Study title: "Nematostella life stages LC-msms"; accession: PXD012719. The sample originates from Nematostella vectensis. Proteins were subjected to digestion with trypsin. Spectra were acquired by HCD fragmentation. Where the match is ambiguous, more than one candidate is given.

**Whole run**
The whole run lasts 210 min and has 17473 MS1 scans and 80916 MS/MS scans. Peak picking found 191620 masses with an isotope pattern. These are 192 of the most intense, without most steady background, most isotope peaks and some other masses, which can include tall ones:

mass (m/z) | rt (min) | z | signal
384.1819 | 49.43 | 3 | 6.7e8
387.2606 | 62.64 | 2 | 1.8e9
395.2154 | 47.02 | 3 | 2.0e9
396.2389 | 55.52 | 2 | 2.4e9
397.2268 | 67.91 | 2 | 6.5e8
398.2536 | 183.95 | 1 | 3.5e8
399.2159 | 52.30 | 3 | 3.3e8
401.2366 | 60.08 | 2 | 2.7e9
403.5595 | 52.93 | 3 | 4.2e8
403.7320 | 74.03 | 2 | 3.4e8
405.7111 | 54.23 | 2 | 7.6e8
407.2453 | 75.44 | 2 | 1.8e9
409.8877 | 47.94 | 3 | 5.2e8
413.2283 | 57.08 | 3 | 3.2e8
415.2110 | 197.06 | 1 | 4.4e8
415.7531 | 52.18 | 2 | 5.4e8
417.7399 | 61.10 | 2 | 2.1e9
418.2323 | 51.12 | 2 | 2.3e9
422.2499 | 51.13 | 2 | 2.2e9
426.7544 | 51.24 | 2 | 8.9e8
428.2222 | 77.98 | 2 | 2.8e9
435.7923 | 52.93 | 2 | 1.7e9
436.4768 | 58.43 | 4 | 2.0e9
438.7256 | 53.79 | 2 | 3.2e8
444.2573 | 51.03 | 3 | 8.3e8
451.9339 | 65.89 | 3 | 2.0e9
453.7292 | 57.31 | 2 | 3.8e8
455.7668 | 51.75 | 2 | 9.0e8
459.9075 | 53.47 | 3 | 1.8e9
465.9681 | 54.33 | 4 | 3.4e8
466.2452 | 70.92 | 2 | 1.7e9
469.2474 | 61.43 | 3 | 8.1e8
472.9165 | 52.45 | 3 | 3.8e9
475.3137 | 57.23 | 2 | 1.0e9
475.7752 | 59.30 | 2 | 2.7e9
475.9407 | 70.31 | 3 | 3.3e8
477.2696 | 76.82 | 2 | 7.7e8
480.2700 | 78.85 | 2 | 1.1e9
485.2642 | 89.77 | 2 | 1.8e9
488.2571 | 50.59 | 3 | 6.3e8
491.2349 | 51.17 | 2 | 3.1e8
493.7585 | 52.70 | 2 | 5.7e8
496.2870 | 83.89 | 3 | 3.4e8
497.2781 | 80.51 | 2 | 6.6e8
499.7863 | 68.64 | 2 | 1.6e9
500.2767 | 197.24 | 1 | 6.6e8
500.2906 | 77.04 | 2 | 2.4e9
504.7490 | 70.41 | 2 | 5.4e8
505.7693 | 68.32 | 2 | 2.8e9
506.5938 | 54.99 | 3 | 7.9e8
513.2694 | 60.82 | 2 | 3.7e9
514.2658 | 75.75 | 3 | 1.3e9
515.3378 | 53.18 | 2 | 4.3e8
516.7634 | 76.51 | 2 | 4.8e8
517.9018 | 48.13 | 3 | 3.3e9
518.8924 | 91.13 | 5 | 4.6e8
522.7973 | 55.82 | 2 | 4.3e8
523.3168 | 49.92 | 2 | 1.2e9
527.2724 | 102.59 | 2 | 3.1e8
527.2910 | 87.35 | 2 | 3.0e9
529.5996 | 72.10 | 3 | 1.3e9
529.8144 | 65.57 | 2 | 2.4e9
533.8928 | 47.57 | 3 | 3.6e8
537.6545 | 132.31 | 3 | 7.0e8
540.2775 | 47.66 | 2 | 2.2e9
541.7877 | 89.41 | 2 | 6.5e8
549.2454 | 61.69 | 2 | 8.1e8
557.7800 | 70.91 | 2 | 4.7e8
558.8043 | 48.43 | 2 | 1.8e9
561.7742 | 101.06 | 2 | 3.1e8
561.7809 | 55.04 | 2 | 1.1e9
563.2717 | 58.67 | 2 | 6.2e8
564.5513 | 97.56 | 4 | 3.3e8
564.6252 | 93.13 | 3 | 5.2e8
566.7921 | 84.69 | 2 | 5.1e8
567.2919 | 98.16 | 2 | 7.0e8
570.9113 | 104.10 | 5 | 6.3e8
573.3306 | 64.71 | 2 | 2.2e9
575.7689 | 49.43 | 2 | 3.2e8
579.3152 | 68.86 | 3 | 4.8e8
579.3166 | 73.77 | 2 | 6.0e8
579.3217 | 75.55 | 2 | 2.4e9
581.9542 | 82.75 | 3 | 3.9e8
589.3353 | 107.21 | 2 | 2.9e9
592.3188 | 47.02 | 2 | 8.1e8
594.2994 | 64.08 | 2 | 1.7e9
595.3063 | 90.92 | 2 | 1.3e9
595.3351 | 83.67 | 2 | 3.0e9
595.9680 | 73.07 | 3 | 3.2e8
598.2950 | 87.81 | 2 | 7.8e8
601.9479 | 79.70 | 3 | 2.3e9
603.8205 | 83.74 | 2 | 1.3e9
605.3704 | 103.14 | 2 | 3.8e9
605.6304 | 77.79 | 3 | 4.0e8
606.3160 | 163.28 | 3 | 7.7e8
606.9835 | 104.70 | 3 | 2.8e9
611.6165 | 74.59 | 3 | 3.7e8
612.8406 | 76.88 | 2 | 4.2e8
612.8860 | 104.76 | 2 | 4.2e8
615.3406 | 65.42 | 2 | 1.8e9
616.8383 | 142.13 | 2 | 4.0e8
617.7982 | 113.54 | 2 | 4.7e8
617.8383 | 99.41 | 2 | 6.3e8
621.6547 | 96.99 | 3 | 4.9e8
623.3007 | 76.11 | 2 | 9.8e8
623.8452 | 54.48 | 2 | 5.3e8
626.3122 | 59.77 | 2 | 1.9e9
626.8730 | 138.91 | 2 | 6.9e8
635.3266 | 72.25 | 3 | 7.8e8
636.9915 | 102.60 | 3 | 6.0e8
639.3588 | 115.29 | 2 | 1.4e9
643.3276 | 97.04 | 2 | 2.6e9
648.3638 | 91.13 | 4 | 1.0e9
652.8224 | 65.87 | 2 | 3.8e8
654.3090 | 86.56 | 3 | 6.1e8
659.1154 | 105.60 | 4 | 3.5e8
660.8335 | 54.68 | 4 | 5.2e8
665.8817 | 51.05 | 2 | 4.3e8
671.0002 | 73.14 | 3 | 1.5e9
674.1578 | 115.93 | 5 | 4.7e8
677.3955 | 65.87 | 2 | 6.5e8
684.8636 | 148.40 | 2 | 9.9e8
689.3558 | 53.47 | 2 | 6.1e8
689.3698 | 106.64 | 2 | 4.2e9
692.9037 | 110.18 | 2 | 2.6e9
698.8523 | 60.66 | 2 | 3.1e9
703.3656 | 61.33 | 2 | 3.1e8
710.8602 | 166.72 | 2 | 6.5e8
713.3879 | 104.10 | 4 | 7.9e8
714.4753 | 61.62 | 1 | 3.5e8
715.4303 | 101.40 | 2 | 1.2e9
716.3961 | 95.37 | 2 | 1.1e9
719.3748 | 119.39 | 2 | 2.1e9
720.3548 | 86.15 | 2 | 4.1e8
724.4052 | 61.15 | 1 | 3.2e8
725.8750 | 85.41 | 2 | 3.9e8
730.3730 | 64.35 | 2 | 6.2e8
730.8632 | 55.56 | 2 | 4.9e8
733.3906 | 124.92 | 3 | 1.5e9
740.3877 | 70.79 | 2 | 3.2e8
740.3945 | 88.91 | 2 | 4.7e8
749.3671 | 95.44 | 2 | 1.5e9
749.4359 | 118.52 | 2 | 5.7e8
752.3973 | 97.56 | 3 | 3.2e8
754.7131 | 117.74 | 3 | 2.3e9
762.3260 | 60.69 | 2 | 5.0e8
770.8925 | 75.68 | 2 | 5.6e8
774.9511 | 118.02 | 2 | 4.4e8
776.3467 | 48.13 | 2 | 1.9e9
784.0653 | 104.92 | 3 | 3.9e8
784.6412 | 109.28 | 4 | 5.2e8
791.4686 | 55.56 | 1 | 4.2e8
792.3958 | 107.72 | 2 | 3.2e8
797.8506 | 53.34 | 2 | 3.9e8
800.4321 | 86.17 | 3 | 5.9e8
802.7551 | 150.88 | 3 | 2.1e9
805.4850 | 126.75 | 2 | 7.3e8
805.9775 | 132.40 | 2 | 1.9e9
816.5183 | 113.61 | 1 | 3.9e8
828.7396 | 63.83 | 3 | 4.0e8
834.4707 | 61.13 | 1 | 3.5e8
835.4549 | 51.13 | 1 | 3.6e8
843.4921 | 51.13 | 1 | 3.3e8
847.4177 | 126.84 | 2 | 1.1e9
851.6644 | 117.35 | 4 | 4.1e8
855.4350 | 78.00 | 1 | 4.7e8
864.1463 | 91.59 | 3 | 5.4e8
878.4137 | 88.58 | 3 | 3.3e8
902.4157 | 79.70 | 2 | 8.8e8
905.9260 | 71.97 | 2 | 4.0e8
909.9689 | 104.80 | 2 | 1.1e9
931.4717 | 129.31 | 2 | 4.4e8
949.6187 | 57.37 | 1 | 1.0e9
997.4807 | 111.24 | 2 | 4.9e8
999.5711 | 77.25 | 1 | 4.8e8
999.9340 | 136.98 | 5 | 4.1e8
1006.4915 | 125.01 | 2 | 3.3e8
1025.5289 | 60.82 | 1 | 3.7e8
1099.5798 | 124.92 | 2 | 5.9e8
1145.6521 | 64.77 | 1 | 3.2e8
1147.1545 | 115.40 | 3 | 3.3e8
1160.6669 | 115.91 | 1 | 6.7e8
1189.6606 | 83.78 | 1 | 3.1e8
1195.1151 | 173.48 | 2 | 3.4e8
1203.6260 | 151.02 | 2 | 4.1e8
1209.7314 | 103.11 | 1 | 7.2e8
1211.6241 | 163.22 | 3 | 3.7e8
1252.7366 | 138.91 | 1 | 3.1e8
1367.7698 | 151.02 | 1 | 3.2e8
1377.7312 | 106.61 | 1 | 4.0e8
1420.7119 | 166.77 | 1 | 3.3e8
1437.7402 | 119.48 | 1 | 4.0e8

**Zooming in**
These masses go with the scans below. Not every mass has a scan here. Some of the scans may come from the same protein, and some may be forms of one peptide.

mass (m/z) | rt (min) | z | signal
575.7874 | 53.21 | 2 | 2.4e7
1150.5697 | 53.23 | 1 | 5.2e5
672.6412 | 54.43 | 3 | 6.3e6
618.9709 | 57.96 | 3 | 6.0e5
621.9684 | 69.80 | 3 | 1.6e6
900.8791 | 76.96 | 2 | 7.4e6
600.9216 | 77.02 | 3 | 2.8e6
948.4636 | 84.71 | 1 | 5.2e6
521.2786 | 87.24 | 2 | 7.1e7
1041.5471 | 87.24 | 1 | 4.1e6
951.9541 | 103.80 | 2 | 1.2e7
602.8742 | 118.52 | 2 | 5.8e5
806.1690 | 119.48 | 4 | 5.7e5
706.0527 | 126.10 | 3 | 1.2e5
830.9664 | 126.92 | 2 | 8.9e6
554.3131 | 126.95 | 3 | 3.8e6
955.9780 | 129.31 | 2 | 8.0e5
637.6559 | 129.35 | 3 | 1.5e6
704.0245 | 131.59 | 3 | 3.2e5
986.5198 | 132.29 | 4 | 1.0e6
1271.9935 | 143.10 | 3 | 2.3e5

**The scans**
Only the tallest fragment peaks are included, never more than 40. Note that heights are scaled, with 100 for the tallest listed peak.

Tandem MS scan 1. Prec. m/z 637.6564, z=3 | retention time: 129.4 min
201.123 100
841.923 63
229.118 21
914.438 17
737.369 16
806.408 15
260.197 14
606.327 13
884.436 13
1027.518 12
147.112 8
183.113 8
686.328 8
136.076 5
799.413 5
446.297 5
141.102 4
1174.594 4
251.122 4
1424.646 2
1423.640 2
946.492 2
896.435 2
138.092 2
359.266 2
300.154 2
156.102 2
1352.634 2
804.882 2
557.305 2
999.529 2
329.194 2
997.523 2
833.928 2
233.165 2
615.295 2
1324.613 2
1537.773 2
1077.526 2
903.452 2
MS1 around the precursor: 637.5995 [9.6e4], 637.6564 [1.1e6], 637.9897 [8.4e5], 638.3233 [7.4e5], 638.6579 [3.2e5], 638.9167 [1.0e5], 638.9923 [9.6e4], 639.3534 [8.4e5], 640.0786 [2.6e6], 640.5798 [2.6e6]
Peak labels: a(2) = 201.123; y(14)^2+ = 841.923; b(2) = 229.118; b(8) = 914.438; y(6) = 737.369; y(13)^2+ = 806.408; y(2) = 260.197; y(5) = 606.327; y(7) = 884.436; b(9) = 1027.518; y(1) = 147.112; y(4) = 446.297; b(10) = 1174.594; b(8)-H2O = 896.435; y(3) = 359.266; b(3) = 300.154; b(5) = 557.305; a(9) = 999.529; int ATR = 329.194; y(8) = 997.523
Putative peptide: DLATRPMELFMC(cam)SVLK
ID confidence: 99%

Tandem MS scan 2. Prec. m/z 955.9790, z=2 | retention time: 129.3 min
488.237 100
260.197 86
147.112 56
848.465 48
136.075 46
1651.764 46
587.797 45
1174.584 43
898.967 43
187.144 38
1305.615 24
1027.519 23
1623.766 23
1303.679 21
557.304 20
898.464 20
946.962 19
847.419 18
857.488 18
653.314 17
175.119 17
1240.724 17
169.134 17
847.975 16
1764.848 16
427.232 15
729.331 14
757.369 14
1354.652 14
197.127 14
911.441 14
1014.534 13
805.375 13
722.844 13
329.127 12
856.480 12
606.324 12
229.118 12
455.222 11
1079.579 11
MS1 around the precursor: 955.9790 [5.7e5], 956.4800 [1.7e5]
The same neutral mass as scan 1, at another charge and at about the same time. Recurring here: scan 1's b(2), b(5), b(9), b(10), y(1), y(2) and y(5).
Peak labels: y(2) = 260.197; y(1) = 147.112; b(14) = 1651.764; b(10)^2+ = 587.797; b(10) = 1174.584; b(11) = 1305.615; b(9) = 1027.519; a(14) = 1623.766; b(5) = 557.304; y(15)^2+ = 898.464; precursor-H2O^2+ = 946.962; b(11)^2+ = 653.314; b(15) = 1764.848; y(11) = 1354.652; y(5) = 606.324; b(2) = 229.118
Putative peptide: DLATRPMELFMC(cam)SVLK
ID confidence: 99%

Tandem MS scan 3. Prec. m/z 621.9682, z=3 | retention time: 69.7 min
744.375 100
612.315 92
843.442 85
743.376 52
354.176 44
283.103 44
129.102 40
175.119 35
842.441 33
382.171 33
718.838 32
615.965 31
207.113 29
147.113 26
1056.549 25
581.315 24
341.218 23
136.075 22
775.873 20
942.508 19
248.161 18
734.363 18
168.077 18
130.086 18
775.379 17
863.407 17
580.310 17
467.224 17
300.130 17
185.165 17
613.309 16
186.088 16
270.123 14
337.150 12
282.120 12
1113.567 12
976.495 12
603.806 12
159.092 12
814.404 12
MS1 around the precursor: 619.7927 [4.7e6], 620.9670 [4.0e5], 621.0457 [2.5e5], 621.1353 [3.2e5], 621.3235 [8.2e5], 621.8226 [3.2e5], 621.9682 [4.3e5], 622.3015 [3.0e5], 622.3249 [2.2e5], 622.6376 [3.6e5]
Peak labels: y(1)-H2O = 129.102; y(13)^2+ = 718.838; precursor-H2O^3+ = 615.965; y(1) = 147.113; y(2) = 248.161; y(7) = 734.363; y(1)-NH3 = 130.086; y(14)^2+ = 775.379; y(8) = 863.407; y(9) = 976.495; imm(W) = 159.092
Putative peptide: QWIGC(cam)DKLEGSNDITK
ID confidence: 90%

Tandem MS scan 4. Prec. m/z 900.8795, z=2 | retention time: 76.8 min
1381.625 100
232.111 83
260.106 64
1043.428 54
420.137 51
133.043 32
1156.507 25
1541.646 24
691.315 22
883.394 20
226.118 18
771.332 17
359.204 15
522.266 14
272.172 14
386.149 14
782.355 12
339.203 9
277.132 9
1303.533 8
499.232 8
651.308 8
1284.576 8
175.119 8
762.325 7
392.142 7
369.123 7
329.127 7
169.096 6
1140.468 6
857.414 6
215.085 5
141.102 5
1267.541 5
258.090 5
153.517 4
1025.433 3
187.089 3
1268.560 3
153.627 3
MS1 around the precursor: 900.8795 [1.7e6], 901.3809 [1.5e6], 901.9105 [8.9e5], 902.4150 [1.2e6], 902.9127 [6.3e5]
Peak labels: y(11) = 1381.625; a(2) = 232.111; b(2) = 260.106; y(8) = 1043.428; b(3) = 420.137; a(1) = 133.043; y(9) = 1156.507; y(12) = 1541.646; y(11)^2+ = 691.315; y(7) = 883.394; int PQ = 226.118; y(12)^2+ = 771.332; y(3) = 359.204; y(4) = 522.266; y(2) = 272.172; int C(cam)PQ = 386.149; y(6) = 782.355; int PQI = 339.203; int C(cam)PQI = 499.232; y(5) = 651.308; y(10) = 1284.576; y(1) = 175.119; y(12)-H2O^2+ = 762.325; a(3) = 392.142; y(10)-NH3 = 1267.541; int C(cam)P = 258.090
Putative peptide: C(cam)VC(cam)PQIC(cam)TMEYSPR
ID confidence: 99%

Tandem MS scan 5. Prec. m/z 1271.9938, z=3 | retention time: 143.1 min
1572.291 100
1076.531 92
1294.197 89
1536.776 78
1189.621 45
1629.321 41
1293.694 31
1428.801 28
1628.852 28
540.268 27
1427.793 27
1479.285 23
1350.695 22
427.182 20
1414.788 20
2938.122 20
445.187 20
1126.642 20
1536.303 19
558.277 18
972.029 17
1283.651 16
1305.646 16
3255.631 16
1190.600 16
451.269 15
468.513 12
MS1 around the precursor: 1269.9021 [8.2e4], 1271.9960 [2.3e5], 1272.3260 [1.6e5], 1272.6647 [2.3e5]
Peak labels: y(29)^2+ = 1572.291; y(10) = 1076.531; y(24)^2+ iso1 = 1294.197; y(28)^2+ = 1536.776; y(11) = 1189.621; y(24)^2+ = 1293.694; y(30)^2+ = 1628.852; b(5)-H2O = 540.268; y(27)^2+ = 1479.285; b(4)-H2O = 427.182; b(4) = 445.187; y(21)^2+ = 1126.642; b(5) = 558.277; y(18)^2+ = 972.029; b(22)-NH3^2+ = 1190.600; y(3) = 451.269
Putative peptide: ELDSLLADEQ(deam)LSSC(cam)PVLILGNKIDIPGAVGEDYIR
ID confidence: 75%
Competing matches: ELDSLLADEQLSSC(cam)PVLILGNKIDIPGAVGEDYIR as its M+1 isotope (prob. 5%)
Deamidation and a 13C precursor both add about 1 Da.

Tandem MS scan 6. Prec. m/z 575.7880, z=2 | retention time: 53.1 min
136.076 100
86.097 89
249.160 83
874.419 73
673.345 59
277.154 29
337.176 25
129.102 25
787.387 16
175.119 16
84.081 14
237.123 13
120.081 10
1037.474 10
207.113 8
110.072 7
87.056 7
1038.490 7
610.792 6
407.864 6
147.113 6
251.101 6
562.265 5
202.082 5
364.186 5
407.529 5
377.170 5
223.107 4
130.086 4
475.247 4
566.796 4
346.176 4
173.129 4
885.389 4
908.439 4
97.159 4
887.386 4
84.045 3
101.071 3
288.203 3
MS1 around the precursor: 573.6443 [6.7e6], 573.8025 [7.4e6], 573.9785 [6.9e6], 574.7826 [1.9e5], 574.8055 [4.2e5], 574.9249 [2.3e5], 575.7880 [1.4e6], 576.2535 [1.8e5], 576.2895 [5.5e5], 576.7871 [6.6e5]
Peak labels: imm(Y) = 136.076; imm(L/I) = 86.097; a(2) = 249.160; y(7) = 874.419; y(5) = 673.345; b(2) = 277.154; y(5)^2+ = 337.176; y(6) = 787.387; y(1) = 175.119; y(8) = 1037.474; imm(N) = 87.056; int YS = 251.101; int SN = 202.082; b(3) = 364.186; int YS-CO = 223.107; b(3)-H2O = 346.176; imm(Q-NH3) = 84.045; imm(Q) = 101.071; y(2) = 288.203
Putative peptide: IYSNPC(cam)QLR
ID confidence: 99%

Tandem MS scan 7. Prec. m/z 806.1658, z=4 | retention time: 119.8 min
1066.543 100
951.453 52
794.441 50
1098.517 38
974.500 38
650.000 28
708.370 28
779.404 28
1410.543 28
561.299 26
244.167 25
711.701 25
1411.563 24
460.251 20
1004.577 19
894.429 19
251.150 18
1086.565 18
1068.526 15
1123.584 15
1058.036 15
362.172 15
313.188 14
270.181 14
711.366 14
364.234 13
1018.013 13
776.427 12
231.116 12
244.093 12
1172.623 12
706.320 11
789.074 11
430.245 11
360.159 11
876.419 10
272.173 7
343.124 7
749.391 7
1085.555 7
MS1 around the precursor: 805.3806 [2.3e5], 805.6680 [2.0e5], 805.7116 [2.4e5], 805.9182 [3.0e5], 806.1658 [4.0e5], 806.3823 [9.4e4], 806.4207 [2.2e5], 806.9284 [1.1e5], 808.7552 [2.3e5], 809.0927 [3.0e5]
Peak labels: y(18)^2+ = 1066.543; y(16)^2+ = 974.500; y(16)^3+ = 650.000; y(18)^3+ iso1 = 711.701; y(18)-NH3^2+ = 1058.036; int VFD = 362.172; int GGVV = 313.188; b(3) = 270.181; y(18)^3+ = 711.366; y(17)^2+ = 1018.013; y(20)^2+ = 1172.623; y(10)^3+ = 430.245; b(9) = 876.419; y(2) = 272.173
Putative peptide: AVVFDMGGVVIPSPEATFNKFEDQQKLPR as its M+2 isotope
ID confidence: 90%

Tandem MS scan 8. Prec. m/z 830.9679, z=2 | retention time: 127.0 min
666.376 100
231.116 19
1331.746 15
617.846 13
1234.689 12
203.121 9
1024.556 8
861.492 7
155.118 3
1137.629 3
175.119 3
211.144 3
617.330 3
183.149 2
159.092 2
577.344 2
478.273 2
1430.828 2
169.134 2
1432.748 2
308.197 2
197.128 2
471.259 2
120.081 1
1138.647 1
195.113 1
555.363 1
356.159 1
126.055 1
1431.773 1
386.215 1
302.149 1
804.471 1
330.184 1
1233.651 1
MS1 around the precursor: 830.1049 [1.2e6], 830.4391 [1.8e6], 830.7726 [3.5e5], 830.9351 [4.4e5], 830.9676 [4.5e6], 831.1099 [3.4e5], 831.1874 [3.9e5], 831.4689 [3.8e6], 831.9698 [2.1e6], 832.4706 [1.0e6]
Peak labels: y(12)^2+ = 666.376; b(2) = 231.116; y(12) = 1331.746; y(11)^2+ = 617.846; y(11) = 1234.689; a(2) = 203.121; y(9) = 1024.556; y(8) = 861.492; y(1) = 175.119; int PL = 211.144; int PL-CO = 183.149; y(5) = 577.344; y(4) = 478.273; int VP-CO = 169.134; int PPL = 308.197; int VP = 197.128; int PPLY = 471.259; imm(F) = 120.081; int PP = 195.113; y(7) = 804.471; b(3) = 330.184
Putative peptide: VMVPPLYGNIVGFVR
ID confidence: 99%

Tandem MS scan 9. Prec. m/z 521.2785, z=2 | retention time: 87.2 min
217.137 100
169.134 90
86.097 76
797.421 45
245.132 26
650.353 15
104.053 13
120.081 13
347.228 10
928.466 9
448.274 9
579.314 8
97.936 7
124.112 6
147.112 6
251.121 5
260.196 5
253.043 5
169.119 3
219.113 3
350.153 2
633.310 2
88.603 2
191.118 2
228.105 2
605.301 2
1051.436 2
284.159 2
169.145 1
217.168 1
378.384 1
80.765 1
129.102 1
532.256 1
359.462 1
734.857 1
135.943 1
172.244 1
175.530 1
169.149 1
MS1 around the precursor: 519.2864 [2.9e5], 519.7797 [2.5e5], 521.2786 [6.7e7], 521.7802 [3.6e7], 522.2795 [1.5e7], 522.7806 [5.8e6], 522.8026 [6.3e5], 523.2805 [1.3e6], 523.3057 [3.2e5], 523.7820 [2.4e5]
Peak labels: a(2) = 217.137; imm(L/I) = 86.097; y(7) = 797.421; b(2) = 245.132; y(6) = 650.353; imm(M) = 104.053; imm(F) = 120.081; y(3) = 347.228; y(8) = 928.466; y(4) = 448.274; y(5) = 579.314; y(1) = 147.112; y(2) = 260.196; int FA = 219.113; int MFA = 350.153; int FA-CO = 191.118; y(1)-H2O = 129.102
Putative peptide: IMFAMTSIK
ID confidence: 99%

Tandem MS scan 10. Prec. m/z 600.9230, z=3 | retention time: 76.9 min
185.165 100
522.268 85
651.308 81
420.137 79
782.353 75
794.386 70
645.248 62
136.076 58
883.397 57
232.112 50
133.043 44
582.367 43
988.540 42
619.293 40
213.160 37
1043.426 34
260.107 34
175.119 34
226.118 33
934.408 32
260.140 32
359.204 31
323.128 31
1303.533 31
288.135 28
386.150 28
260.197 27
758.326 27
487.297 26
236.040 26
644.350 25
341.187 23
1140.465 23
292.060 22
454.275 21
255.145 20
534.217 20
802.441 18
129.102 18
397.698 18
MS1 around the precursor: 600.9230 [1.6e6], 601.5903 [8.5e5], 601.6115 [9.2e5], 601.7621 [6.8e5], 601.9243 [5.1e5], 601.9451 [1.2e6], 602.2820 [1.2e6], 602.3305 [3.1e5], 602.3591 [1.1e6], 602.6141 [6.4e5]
Same neutral mass as scan 4, at another charge and at about the same time. The peaks in common include that scan's b(3), y(1), y(3), y(4), y(5), y(6), y(7) and y(8).
Peak labels: y(4) = 522.268; y(5) = 651.308; b(3) = 420.137; y(6) = 782.353; b(5) = 645.248; imm(Y) = 136.076; y(7) = 883.397; a(2) = 232.112; a(1) = 133.043; y(8) = 1043.426; b(2) = 260.107; y(1) = 175.119; int PQ = 226.118; y(3) = 359.204; int C(cam)PQ = 386.150; b(6) = 758.326; y(2)-NH3 = 255.145
Putative peptide: C(cam)VC(cam)PQIC(cam)TMEYSPR
ID confidence: 99%

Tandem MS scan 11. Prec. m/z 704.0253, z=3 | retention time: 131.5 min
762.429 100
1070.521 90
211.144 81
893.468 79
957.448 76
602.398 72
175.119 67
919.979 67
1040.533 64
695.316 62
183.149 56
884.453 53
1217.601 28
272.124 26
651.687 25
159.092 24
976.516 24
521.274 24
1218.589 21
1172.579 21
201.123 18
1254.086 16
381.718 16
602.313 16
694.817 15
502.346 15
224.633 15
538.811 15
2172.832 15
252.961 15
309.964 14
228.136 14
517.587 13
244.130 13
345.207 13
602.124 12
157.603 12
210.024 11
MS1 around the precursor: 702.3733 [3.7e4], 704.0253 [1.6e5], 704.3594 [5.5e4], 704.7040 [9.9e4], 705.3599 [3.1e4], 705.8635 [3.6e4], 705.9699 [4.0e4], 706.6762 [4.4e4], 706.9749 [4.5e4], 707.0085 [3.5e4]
Peak labels: y(6) = 762.429; b(9) = 1070.521; y(7) = 893.468; b(8) = 957.448; y(5) = 602.398; y(1) = 175.119; y(15)^2+ = 919.979; y(8) = 1040.533; y(14)^2+ = 884.453; b(10) = 1217.601; b(2) = 272.124; y(16)^2+ = 976.516; y(6)^2+ = 381.718; a(2) = 244.130
Putative peptide: (carb)-DLATRPMELFMC(cam)SVLKR
ID confidence: 80%

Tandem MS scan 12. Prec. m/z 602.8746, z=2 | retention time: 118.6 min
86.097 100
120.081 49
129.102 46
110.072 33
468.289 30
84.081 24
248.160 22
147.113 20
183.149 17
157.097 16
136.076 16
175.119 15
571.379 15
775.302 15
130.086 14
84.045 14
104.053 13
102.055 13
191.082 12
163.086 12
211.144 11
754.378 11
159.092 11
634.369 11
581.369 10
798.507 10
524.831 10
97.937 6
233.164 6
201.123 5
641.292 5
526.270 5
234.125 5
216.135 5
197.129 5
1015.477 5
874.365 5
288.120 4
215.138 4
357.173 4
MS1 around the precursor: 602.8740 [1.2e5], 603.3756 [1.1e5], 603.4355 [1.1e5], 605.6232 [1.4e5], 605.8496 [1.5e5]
Peak labels: imm(L/I) = 86.097; a(1) = 129.102; imm(H) = 110.072; y(8)^2+ = 468.289; imm(K-NH3) = 84.081; y(2) = 248.160; y(1) = 147.113; int IP-CO = 183.149; b(1) = 157.097; y(5) = 571.379; y(1)-NH3 = 130.086; int IP = 211.144; b(5) = 634.369; y(7) = 798.507; y(9)^2+ = 524.831; int LT-H2O = 197.129; int LT = 215.138
Putative peptide: (carb)-ILHNIPLLTK
ID confidence: 90%

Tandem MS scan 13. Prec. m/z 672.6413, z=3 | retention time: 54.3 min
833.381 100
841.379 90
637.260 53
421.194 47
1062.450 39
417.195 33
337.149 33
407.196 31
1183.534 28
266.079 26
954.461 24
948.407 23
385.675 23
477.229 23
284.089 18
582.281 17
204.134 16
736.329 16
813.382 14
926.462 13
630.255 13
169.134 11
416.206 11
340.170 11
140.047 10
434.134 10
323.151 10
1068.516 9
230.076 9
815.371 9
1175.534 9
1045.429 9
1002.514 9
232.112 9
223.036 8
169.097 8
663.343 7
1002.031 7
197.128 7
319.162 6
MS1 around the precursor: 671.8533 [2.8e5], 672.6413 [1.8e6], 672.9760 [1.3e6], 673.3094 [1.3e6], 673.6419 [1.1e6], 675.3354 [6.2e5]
Peak labels: y(8) = 833.381; b(7) = 841.379; y(6) = 637.260; b(7)^2+ = 421.194; y(10) = 1062.450; y(8)^2+ = 417.195; b(5)^2+ = 337.149; b(10) = 1183.534; b(8) = 954.461; y(9) = 948.407; b(6)^2+ = 385.675; y(5) = 477.229; y(2) = 204.134; y(7) = 736.329; a(7) = 813.382; int PVC(cam)GTD = 630.255; int PV-CO = 169.134; b(3) = 416.206; int C(cam)GTD = 434.134; b(9) = 1068.516; int ND = 230.076; y(8)-H2O = 815.371; y(11) = 1175.534; y(10)-NH3 = 1045.429; a(2) = 232.112; int PA = 169.097; int PV = 197.128; y(3) = 319.162
Putative peptide: C(cam)VRPC(cam)PAINDPVC(cam)GTDGK
ID confidence: 99%

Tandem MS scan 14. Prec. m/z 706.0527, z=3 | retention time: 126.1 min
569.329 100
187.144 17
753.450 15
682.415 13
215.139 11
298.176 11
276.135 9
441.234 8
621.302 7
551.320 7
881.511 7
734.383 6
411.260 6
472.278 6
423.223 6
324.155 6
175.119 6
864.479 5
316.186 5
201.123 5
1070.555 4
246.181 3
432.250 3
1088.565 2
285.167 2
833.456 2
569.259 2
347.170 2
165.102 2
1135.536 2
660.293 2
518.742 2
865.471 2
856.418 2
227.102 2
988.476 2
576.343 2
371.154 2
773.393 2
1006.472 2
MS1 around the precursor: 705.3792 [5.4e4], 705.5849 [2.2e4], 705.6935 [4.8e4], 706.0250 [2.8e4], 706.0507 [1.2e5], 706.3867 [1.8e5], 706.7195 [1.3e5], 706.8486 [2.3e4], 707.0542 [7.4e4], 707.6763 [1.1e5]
Peak labels: y(5) = 569.329; a(2) = 187.144; y(7) = 753.450; y(6) = 682.415; b(2) = 215.139; b(3)-H2O = 298.176; int FQ = 276.135; y(5)-H2O = 551.320; y(8) = 881.511; b(4)-H2O = 411.260; y(4) = 472.278; int PPEV = 423.223; int PPE = 324.155; y(8)-NH3 = 864.479; b(3) = 316.186; b(11)-H2O = 1070.555; y(2) = 246.181; y(8)-H2O^2+ = 432.250; b(11) = 1088.565; y(5)^2+ = 285.167; int AFQ = 347.170; int PE = 227.102; b(5) = 576.343; int GPTD = 371.154
Putative peptide: TLTLFGPTDAAFQAIPPEVK
ID confidence: 99%

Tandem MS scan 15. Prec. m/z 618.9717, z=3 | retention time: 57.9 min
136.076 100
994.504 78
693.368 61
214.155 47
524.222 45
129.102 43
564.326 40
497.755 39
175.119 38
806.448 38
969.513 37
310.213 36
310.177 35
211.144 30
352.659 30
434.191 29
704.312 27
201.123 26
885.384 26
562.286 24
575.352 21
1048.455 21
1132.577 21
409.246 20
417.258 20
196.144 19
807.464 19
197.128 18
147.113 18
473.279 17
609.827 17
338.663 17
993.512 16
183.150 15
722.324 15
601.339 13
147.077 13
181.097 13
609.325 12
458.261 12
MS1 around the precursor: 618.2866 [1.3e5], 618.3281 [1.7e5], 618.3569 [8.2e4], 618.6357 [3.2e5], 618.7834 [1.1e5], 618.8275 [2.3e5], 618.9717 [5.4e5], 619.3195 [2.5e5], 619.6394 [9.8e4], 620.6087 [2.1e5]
Peak labels: imm(Y) = 136.076; y(6) = 693.368; b(5) = 524.222; y(5) = 564.326; y(1) = 175.119; y(7) = 806.448; y(8) = 969.513; b(7)-H2O^2+ = 352.659; b(8)-H2O^2+ = 434.191; b(7)-H2O = 704.312; b(8) = 885.384; b(9) = 1048.455; y(9) = 1132.577; y(4) = 417.258; b(7) = 722.324
Putative peptide: HGQSNPTYYIEFGGKR as its M+1 isotope
ID confidence: 99%

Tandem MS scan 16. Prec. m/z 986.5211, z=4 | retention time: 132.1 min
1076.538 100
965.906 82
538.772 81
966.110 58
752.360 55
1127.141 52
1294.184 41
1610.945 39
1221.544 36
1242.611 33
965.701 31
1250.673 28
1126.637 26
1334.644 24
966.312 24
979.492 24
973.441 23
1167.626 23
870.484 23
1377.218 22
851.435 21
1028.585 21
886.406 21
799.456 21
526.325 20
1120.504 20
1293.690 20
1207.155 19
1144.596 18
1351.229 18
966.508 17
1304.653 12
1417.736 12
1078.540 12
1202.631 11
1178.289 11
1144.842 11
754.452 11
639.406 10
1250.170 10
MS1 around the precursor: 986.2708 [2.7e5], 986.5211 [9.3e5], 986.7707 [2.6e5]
Peak labels: y(10) = 1076.538; y(10)^2+ = 538.772; y(6) = 752.360; y(21)^2+ iso1 = 1127.141; y(24)^2+ iso1 = 1294.184; b(11) = 1242.611; y(23)^2+ iso1 = 1250.673; y(21)^2+ = 1126.637; y(9) = 979.492; b(8) = 870.484; y(7) = 851.435; y(19)^2+ = 1028.585; b(7) = 799.456; y(24)^2+ = 1293.690; y(12) = 1304.653; y(13) = 1417.736; y(23)^2+ = 1250.170
Putative peptide: KELDSLLADEQLSSC(cam)PVLILGNKIDIPGAVGEDYIR as its M+2 isotope
ID confidence: 85%

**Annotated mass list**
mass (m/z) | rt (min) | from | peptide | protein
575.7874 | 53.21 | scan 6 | IYSNPC(cam)QLR | Kazal-like domain-containing protein (A7S1Y7)
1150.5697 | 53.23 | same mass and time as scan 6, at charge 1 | IYSNPC(cam)QLR | Kazal-like domain-containing protein (A7S1Y7)
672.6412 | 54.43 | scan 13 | C(cam)VRPC(cam)PAINDPVC(cam)GTDGK | Kazal-like domain-containing protein (A7S1Y7)
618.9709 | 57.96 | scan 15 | HGQSNPTYYIEFGGKR as its M+1 isotope | Acyl-CoA dehydrogenase family member 10 (A7S305)
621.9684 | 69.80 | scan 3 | QWIGC(cam)DKLEGSNDITK | AMP deaminase (A7SD62)
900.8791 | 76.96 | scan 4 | C(cam)VC(cam)PQIC(cam)TMEYSPR | Kazal-like domain-containing protein (A7S1Y7)
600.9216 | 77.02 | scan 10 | C(cam)VC(cam)PQIC(cam)TMEYSPR | Kazal-like domain-containing protein (A7S1Y7)
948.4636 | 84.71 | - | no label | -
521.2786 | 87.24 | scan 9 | IMFAMTSIK | Small ribosomal subunit protein uS13 (A7SH82)
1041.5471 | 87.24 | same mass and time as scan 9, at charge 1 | IMFAMTSIK | Small ribosomal subunit protein uS13 (A7SH82)
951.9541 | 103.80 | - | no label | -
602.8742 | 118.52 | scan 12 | (carb)-ILHNIPLLTK | FAS1 domain-containing protein (A7SGF8)
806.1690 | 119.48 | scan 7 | AVVFDMGGVVIPSPEATFNKFEDQQKLPR as its M+2 isotope | Acyl-CoA dehydrogenase family member 10 (A7S305)
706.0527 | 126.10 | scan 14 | TLTLFGPTDAAFQAIPPEVK | FAS1 domain-containing protein (A7SGF8)
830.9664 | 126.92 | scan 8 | VMVPPLYGNIVGFVR | FAS1 domain-containing protein (A7SGF8)
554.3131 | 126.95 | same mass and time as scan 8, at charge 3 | VMVPPLYGNIVGFVR | FAS1 domain-containing protein (A7SGF8)
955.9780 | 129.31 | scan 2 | DLATRPMELFMC(cam)SVLK | small monomeric GTPase (A7RS05)
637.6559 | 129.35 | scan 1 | DLATRPMELFMC(cam)SVLK | small monomeric GTPase (A7RS05)
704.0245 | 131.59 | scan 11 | (carb)-DLATRPMELFMC(cam)SVLKR (uncertain) | small monomeric GTPase (A7RS05), if the peptide is right
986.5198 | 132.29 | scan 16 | KELDSLLADEQLSSC(cam)PVLILGNKIDIPGAVGEDYIR as its M+2 isotope | small monomeric GTPase (A7RS05)
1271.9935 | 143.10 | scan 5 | ELDSLLADEQ(deam)LSSC(cam)PVLILGNKIDIPGAVGEDYIR (uncertain) | small monomeric GTPase (A7RS05)

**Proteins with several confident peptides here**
- Scans 1, 2, 5 and 16: 3 peptides of small monomeric GTPase (NEMVEDRAFT_v1g234402, A7RS05). These scans cover residues 108-143 and 162-177 of its 192 residues. Scan 11 may belong here too.
- Scans 4, 6, 10 and 13: 3 peptides of Kazal-like domain-containing protein (NEMVEDRAFT_v1g2890, A7S1Y7). These scans cover residues 1-18, 99-112 and 119-127 of its 138 residues.
- Scans 7 and 15: 2 peptides of Acyl-CoA dehydrogenase family member 10 (NEMVEDRAFT_v1g102677, A7S305). These scans cover residues 15-43 and 263-278 of its 1020 residues.
- Scans 8, 12 and 14: 3 peptides of FAS1 domain-containing protein (NEMVEDRAFT_v1g957, A7SGF8). These scans cover residues 49-68, 143-157 and 206-215 of its 286 residues.